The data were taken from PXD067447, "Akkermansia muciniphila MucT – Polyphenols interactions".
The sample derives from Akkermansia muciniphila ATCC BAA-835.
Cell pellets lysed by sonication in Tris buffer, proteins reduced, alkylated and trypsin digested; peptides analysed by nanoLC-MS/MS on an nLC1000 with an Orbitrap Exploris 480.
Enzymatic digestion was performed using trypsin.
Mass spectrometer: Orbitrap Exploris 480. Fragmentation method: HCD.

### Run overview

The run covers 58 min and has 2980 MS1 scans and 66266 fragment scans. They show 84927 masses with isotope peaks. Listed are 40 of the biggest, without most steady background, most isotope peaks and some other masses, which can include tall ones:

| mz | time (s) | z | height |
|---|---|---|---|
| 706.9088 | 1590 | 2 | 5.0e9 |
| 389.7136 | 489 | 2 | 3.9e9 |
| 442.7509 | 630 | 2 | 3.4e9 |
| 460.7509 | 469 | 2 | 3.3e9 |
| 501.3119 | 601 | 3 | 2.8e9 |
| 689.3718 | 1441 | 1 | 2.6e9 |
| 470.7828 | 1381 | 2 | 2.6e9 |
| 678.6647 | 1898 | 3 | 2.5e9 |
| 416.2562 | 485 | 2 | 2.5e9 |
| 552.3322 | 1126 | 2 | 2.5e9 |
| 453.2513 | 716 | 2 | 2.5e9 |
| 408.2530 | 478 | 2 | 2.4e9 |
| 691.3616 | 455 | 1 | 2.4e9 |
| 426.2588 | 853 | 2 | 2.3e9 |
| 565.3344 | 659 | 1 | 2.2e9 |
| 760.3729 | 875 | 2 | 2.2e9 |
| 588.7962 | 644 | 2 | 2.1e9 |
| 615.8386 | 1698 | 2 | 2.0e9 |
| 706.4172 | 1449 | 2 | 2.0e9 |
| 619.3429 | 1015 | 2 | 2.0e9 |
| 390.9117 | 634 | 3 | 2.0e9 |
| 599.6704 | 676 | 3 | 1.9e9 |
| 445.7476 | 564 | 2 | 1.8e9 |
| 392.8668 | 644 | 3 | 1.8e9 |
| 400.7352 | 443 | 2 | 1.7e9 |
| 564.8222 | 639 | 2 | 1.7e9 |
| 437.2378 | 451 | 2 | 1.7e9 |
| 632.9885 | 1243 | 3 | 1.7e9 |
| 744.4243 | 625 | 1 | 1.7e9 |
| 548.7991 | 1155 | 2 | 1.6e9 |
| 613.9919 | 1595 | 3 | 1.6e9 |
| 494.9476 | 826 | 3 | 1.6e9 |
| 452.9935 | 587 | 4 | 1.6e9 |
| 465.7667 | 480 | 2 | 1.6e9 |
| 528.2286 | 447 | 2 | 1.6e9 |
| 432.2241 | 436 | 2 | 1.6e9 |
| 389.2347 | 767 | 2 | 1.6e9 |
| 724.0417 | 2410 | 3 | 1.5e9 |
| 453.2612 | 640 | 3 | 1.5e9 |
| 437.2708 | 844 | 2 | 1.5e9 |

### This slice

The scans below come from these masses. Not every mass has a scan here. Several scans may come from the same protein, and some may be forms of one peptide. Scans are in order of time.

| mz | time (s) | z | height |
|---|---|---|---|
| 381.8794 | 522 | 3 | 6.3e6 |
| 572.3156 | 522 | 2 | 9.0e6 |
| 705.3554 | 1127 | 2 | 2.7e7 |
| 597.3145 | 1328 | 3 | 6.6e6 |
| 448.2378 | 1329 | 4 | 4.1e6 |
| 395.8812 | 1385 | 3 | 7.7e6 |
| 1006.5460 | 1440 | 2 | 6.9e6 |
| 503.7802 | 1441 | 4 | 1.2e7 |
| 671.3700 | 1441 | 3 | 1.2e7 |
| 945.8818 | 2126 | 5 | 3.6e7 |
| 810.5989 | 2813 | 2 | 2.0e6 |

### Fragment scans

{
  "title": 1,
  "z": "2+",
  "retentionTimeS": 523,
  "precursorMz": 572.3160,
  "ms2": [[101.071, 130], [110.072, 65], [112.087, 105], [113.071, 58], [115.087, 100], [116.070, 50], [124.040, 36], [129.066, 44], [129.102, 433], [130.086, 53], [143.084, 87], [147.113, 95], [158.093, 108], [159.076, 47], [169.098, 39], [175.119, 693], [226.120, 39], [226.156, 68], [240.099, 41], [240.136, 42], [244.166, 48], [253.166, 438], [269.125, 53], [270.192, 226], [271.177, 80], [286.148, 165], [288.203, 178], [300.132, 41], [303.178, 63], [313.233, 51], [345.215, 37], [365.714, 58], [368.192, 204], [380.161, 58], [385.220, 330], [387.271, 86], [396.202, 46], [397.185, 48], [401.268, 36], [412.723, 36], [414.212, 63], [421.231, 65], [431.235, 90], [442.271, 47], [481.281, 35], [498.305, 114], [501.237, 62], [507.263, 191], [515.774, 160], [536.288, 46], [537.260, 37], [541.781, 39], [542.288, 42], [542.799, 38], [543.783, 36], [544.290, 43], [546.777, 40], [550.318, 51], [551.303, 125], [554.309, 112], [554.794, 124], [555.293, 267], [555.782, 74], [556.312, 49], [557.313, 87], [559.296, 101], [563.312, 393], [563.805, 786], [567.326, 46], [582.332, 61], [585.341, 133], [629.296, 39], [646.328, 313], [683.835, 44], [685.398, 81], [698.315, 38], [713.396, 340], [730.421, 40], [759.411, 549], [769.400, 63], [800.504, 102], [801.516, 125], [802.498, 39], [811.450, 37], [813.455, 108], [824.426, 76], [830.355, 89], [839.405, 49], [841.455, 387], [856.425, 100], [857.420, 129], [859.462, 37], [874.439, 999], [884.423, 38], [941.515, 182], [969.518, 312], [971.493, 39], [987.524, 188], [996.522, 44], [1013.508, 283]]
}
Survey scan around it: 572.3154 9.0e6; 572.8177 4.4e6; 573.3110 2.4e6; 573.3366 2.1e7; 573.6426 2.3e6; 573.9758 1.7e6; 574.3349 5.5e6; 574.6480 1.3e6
Explained peaks: 175.12 [y1 +R] | 303.18 [y2 +Q] | 431.24 [y3 +Q] | 559.30 [y4 +Q] | 646.33 [y5 +S] | 759.41 [y6 +L] | 874.44 [y7 +D] | 515.77 [y8(2+) +R] | 270.19 [b2 +IR] | 385.22 [b3 +D] | 498.31 [b4 +L] | 585.34 [b5 +S] | 713.40 [b6 +Q] | 841.46 [b7 +Q] | 421.23 [b7(2+)] | 969.52 [b8 +Q] | 158.09 [y1-17] | 286.15 [y2-17] | 414.21 [y3-17] | 629.30 [y5-17] | 856.43 [y7-18] | 857.42 [y7-17] | 1013.51 [y8-17] | 507.26 [y8-17(2+)] | 253.17 [b2-17] | 368.19 [b3-17] | 481.28 [b4-17] | 567.33 [b5-18] | 824.43 [b7-17] | 685.40 [a6] | 813.46 [a7] | 941.52 [a8] | 563.31 [precursor-18(2+)] | 563.81 [precursor-17(2+)] | 101.07 [imm. Q] | 112.09 [imm. R-17]
ID: IRDLSQQQR (99%)
From: Uncharacterized protein (Amuc_1149, B2UR90)

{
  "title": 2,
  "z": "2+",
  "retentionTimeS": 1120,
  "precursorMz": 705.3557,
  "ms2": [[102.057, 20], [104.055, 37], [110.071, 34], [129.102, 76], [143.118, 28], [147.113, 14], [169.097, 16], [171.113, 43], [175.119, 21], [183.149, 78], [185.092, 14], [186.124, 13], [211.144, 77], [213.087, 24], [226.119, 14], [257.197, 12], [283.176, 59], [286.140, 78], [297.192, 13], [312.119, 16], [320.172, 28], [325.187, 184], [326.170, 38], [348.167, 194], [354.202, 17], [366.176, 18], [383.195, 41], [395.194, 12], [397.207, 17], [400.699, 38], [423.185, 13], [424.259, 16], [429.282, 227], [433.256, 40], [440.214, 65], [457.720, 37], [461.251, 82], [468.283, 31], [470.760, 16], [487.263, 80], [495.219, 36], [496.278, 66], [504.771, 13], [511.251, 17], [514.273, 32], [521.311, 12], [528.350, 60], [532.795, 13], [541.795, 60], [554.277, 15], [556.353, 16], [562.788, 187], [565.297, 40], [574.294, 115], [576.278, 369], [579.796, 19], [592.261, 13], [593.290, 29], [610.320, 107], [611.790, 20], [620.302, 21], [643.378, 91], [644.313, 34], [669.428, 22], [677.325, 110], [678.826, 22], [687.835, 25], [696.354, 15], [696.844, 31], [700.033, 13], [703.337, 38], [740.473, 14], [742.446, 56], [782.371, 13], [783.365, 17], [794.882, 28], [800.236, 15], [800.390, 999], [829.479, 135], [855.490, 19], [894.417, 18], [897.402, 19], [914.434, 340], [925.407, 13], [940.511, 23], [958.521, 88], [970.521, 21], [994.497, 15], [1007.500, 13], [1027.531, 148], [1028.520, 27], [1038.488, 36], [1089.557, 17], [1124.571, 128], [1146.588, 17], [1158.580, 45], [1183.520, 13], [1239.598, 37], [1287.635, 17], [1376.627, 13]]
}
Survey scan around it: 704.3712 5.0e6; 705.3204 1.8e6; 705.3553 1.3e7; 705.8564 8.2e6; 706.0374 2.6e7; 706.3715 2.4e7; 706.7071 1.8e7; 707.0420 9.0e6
Explained peaks: 175.12 [y1 +R] | 487.26 [y4 +PQS] | 574.29 [y5 +S] | 703.34 [y6 +E] | 800.39 [y7 +P] | 400.70 [y7(2+)] | 914.43 [y8 +N] | 457.72 [y8(2+)] | 1124.57 [y10 +PL] | 562.79 [y10(2+)] | 1239.60 [y11 +D] | 620.30 [y11(2+)] | 171.11 [b2 +VA] | 286.14 [b3 +D] | 383.20 [b4 +P] | 496.28 [b5 +L] | 610.32 [b6 +N] | 783.37 [y7-17] | 897.40 [y8-17] | 554.28 [y10-17(2+)] | 611.79 [y11-17(2+)] | 593.29 [b6-17] | 143.12 [a2] | 468.28 [a5] | 696.35 [precursor-18(2+)] | 696.84 [precursor-17(2+)] | 183.15 [internal PL-28] | 185.09 [internal SP] | 211.14 [internal PL] | 213.09 [internal DP] | 226.12 [internal PQ] | 325.19 [internal PLN] | 326.17 [internal DPL] | 397.21 [internal ADPL] | 440.21 [internal DPLN] | 102.06 [imm. E]
ID: VADPLNPESPQSR (99%)
From: Uncharacterized protein (Amuc_1149, B2UR90)
Another precursor seems to contribute: KKVAELADDGMESVDVPGKK [z=3] - 147.11 [y1] | 257.20 [b2] | 429.28 [y4] | 528.35 [y5] | 643.38 [y6] | 669.43 [b6] | 742.45 [y7] | 829.48 [y8] | 855.49 [b8] | 958.52 [y9] | 970.52 [b9] | 1089.56 [y10] | 1146.59 [y11] | 1158.58 [b11]

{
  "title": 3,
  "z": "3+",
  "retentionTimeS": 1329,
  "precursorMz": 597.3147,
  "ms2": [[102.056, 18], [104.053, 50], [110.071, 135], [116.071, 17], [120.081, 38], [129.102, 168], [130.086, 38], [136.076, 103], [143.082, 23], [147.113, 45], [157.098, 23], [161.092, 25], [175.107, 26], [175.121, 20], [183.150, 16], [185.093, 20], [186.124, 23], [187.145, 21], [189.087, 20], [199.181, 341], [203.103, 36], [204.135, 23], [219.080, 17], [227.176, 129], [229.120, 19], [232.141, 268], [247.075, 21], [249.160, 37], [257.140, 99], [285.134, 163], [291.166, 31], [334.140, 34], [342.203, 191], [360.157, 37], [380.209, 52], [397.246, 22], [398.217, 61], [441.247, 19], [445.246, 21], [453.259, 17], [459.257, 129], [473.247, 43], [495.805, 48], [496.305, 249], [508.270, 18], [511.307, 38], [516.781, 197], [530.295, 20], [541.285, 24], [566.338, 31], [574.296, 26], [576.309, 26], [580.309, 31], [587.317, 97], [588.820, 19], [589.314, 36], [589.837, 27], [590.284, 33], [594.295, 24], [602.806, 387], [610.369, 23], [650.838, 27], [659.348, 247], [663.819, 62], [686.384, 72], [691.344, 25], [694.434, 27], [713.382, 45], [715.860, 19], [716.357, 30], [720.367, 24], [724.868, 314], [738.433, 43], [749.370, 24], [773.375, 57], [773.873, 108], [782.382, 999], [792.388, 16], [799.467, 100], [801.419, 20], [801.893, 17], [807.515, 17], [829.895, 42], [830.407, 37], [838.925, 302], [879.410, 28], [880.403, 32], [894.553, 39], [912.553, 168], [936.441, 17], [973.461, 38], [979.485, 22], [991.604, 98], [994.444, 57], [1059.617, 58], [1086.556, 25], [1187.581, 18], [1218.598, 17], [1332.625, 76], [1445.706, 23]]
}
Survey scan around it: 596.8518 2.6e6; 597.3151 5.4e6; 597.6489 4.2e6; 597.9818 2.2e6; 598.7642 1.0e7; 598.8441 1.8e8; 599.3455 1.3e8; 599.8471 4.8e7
Explained peaks: 175.12 [y1 +R] | 232.14 [y2 +G] | 516.78 [y9(2+)] | 574.30 [y10(2+) +D] | 602.81 [y11(2+) +G] | 659.35 [y12(2+) +I] | 724.87 [y13(2+) +M] | 782.38 [y14(2+) +D] | 838.93 [y15(2+) +L] | 227.18 [b2 +IL] | 342.20 [b3 +D] | 473.25 [b4 +M] | 508.27 [y9-17(2+)] | 1187.58 [y11-17] | 594.30 [y11-17(2+)] | 650.84 [y12-17(2+)] | 715.86 [y13-18(2+)] | 716.36 [y13-17(2+)] | 773.38 [y14-18(2+)] | 773.87 [y14-17(2+)] | 830.41 [y15-17(2+)] | 713.38 [b13-18(2+)] | 199.18 [a2] | 445.25 [a4] | 219.08 [internal DM-28] | 229.12 [internal LD] | 247.08 [internal DM] | 360.16 [internal LDM] | 104.05 [imm. M]
ID: ILDMIGDSSIRKNDGR (99%)
From: Uncharacterized protein (Amuc_1149, B2UR90)

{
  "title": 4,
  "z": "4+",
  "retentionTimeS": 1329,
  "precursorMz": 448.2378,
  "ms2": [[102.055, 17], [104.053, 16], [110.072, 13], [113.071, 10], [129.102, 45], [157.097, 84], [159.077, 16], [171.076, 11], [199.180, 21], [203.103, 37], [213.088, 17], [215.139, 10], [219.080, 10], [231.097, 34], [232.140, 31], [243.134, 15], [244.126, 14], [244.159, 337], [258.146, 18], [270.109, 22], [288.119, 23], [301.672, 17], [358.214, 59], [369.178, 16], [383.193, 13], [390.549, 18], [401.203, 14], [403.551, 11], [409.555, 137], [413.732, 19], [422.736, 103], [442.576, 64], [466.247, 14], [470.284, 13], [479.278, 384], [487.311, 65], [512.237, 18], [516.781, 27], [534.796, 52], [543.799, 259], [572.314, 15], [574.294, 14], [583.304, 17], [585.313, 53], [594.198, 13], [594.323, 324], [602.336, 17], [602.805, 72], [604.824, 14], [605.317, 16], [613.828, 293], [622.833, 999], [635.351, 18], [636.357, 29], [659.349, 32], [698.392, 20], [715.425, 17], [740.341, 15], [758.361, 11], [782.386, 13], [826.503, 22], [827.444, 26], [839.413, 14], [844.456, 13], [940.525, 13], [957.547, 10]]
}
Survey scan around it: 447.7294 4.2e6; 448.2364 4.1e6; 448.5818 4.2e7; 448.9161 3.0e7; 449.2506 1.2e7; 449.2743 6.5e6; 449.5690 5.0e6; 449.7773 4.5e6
The same neutral mass as scan 3, in a different charge state and at about the same time. Recurring here: scan 3's y2, y9(2+), y10(2+), y11(2+), y12(2+) and y14(2+).
Explained peaks: 232.14 [y2 +GR] | 516.78 [y9(2+)] | 574.29 [y10(2+) +D] | 602.81 [y11(2+) +G] | 659.35 [y12(2+) +I] | 782.39 [y14(2+) +DM] | 199.18 [a2] | 104.05 [imm. M]
ID: ILDMIGDSSIRKNDGR (90%)
From: Uncharacterized protein (Amuc_1149, B2UR90)
Another precursor seems to contribute: VGTELEIDVRGR [z=3] - 157.10 [b2] | 258.15 [b3] | 487.31 [y4] | 602.34 [y5] | 715.43 [y6] | 957.55 [y8]

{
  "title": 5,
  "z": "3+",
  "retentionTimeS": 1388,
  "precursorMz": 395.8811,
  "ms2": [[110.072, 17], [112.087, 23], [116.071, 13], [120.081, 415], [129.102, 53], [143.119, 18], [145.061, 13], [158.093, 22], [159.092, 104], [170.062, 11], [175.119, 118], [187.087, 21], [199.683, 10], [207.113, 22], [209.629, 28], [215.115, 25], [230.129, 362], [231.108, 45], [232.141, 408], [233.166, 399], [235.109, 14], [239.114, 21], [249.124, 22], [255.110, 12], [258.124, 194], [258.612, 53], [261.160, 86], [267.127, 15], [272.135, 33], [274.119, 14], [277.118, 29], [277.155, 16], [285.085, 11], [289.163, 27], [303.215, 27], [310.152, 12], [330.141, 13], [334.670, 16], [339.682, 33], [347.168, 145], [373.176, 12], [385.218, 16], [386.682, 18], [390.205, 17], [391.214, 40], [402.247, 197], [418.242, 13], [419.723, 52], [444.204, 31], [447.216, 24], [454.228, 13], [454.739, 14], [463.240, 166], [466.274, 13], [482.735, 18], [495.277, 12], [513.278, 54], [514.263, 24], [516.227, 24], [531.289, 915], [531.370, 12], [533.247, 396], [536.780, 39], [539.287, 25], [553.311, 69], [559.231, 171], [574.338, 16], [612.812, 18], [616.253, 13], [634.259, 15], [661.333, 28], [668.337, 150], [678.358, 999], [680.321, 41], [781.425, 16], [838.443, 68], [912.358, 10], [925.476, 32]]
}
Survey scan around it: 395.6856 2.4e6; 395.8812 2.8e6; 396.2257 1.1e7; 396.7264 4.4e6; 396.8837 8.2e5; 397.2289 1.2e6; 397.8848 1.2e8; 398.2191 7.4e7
Explained peaks: 175.12 [y1 +R] | 303.22 [y2 +K] | 466.27 [y3 +Y] | 553.31 [y4 +S] | 277.16 [y4(2+)] | 668.34 [y5 +D] | 334.67 [y5(2+)] | 781.43 [y6 +L] | 391.21 [y6(2+)] | 838.44 [y7 +G] | 419.72 [y7(2+)] | 925.48 [y8 +S] | 463.24 [y8(2+)] | 536.78 [y9(2+) +F] | 261.16 [b2 +LF] | 158.09 [y1-17] | 233.17 [a2] | 390.21 [precursor-17(3+)] | 112.09 [imm. R-17] | 120.08 [imm. F]
ID: LFSGLDSYKR (99%)
From: Oxidoreductase domain protein (Amuc_1216, B2URF6)

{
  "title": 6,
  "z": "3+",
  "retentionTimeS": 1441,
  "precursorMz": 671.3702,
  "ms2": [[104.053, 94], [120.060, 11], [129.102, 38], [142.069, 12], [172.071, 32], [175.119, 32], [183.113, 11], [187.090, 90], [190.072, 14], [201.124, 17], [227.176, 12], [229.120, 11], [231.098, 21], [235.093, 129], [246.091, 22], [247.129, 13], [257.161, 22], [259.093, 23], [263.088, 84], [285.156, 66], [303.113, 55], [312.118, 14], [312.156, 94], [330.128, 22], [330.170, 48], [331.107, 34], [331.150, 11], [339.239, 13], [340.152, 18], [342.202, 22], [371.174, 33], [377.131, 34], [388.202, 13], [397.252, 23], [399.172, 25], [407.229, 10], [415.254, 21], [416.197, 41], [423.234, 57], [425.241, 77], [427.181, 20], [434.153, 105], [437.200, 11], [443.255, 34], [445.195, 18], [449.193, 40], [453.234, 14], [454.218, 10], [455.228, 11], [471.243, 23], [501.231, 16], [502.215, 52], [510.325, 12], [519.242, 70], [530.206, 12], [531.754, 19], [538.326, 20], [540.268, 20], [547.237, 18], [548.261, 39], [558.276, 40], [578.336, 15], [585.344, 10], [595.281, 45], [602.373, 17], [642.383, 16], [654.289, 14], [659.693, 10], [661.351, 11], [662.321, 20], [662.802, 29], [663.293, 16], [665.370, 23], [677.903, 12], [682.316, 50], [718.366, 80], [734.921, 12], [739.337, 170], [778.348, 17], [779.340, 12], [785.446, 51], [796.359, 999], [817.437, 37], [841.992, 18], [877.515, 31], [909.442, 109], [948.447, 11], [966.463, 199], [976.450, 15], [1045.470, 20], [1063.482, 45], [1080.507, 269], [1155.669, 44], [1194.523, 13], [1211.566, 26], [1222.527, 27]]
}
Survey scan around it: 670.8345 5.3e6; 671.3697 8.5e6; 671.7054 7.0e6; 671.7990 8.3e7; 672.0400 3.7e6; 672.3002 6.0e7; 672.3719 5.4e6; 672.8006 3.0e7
Explained peaks: 175.12 [y1 +R] | 449.19 [y5] | 548.26 [y6 +V] | 661.35 [y7 +L] | 718.37 [y8 +G] | 817.44 [y9 +V] | 1155.67 [y12 +PLK] | 578.34 [y12(2+)] | 642.38 [y13(2+) +K] | 677.90 [y14(2+) +A] | 734.92 [y15(2+) +N] | 785.45 [y16(2+) +T] | 841.99 [y17(2+) +L] | 877.52 [y18(2+) +A] | 585.34 [y18(3+)] | 259.09 [b2 +EE] | 330.13 [b3 +A] | 312.12 [b3-18] | 231.10 [a2] | 665.37 [precursor-18(3+)]
ID: EEALTNAKPLKVGLVGCGGR (90%)
From: Oxidoreductase domain protein (Amuc_1216, B2URF6)

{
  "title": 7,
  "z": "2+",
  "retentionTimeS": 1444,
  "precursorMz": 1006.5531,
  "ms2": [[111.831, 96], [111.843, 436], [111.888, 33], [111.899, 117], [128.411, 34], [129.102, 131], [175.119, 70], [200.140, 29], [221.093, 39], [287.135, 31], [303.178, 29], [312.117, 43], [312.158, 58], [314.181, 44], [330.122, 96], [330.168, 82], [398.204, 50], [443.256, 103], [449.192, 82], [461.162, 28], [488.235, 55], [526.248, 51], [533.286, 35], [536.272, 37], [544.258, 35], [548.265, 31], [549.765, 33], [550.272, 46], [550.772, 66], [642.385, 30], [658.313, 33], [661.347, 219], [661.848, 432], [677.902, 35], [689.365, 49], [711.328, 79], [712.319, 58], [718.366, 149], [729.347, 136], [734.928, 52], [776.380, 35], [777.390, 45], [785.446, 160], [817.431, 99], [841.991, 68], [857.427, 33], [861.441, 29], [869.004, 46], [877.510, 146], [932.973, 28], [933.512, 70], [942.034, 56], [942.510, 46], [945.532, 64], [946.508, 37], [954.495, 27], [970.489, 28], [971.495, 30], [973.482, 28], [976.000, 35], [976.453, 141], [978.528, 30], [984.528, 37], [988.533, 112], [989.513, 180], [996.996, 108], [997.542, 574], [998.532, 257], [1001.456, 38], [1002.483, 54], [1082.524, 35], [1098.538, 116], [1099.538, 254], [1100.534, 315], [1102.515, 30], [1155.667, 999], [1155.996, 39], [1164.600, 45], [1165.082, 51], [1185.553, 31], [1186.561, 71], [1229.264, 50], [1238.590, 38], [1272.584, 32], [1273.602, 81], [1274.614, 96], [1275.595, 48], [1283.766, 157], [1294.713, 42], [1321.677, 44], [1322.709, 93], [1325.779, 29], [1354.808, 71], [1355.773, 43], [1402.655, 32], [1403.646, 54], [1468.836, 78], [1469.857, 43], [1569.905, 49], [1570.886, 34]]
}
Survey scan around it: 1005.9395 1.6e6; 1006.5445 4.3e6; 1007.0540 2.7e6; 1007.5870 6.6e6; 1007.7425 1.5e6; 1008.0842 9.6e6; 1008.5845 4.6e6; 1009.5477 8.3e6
The same neutral mass as scan 6, at another charge and at about the same time. Recurring here: scan 6's y9, y12, y13(2+), y14(2+), y15(2+), y16(2+), y17(2+) and y18(2+).
Explained peaks: 175.12 [y1 +R] | 449.19 [y5] | 548.27 [y6 +V] | 661.35 [y7 +L] | 718.37 [y8 +G] | 817.43 [y9 +V] | 945.53 [y10 +K] | 1155.67 [y12 +PL] | 1283.77 [y13 +K] | 642.39 [y13(2+)] | 1354.81 [y14 +A] | 677.90 [y14(2+)] | 1468.84 [y15 +N] | 734.93 [y15(2+)] | 1569.91 [y16 +T] | 785.45 [y16(2+)] | 841.99 [y17(2+) +L] | 877.51 [y18(2+) +A] | 942.03 [y19(2+) +E] | 544.26 [b5] | 658.31 [b6 +N] | 729.35 [b7 +A] | 857.43 [b8 +K] | 954.50 [b9 +P] | 1294.71 [b12 +LKV] | 869.00 [y18-17(2+)] | 933.51 [y19-17(2+)] | 312.12 [b3-18] | 526.25 [b5-18] | 711.33 [b7-18] | 712.32 [b7-17] | 997.54 [precursor-18(2+)] | 200.14 [internal AK] | 287.14 [internal TNA] | 314.18 [internal NAK]
ID: EEALTNAKPLKVGLVGCGGR (99%)
From: Oxidoreductase domain protein (Amuc_1216, B2URF6)

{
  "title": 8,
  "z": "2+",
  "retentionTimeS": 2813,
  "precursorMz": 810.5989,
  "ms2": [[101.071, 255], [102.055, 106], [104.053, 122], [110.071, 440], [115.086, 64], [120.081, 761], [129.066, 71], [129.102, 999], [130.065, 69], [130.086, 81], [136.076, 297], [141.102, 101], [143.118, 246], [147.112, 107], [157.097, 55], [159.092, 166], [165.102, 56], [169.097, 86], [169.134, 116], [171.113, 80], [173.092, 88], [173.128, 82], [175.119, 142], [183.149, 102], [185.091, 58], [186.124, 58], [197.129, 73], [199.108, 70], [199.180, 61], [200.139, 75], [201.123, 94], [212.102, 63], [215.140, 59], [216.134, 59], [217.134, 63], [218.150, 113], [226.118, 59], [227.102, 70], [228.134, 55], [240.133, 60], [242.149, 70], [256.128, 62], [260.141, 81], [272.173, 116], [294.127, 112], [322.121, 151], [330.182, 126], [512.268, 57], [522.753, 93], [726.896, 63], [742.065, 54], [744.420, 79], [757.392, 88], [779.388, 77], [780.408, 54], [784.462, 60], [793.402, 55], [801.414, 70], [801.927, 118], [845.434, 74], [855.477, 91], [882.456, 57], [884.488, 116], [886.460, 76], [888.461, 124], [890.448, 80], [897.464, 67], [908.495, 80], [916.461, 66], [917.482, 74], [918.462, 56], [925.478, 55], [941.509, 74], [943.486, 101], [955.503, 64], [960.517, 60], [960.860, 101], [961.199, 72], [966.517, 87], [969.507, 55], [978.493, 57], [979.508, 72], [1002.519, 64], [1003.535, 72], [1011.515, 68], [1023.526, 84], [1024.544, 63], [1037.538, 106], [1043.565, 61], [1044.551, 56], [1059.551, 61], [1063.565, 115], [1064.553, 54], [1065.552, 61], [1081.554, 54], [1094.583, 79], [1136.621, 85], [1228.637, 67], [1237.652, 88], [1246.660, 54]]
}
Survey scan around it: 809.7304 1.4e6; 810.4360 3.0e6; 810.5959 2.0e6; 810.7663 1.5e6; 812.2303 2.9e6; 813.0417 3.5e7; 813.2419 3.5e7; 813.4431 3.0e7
Explained peaks: -
ID: no peptide assigned

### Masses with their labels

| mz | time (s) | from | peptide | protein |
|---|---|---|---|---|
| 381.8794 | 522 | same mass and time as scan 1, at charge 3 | IRDLSQQQR | Uncharacterized protein (B2UR90) |
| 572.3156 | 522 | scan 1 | IRDLSQQQR | Uncharacterized protein (B2UR90) |
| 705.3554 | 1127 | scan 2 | VADPLNPESPQSR | Uncharacterized protein (B2UR90) |
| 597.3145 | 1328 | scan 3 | ILDMIGDSSIRKNDGR | Uncharacterized protein (B2UR90) |
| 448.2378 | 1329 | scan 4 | ILDMIGDSSIRKNDGR | Uncharacterized protein (B2UR90) |
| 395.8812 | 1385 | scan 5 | LFSGLDSYKR | Oxidoreductase domain protein (B2URF6) |
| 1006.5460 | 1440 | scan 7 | EEALTNAKPLKVGLVGCGGR | Oxidoreductase domain protein (B2URF6) |
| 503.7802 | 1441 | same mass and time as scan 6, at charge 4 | EEALTNAKPLKVGLVGCGGR | Oxidoreductase domain protein (B2URF6) |
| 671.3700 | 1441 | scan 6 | EEALTNAKPLKVGLVGCGGR | Oxidoreductase domain protein (B2URF6) |
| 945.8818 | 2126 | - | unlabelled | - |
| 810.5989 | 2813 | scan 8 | unlabelled | - |

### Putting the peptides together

- Scans 1, 2, 3 and 4: 3 peptides of Uncharacterized protein (Amuc_1149, B2UR90). These scans cover residues 15-27, 30-38 and 175-190 of its 192 residues.
- Scans 5, 6 and 7: 2 peptides of Oxidoreductase domain protein (Amuc_1216, B2URF6). These scans cover residues 31-50 and 100-109 of its 425 residues.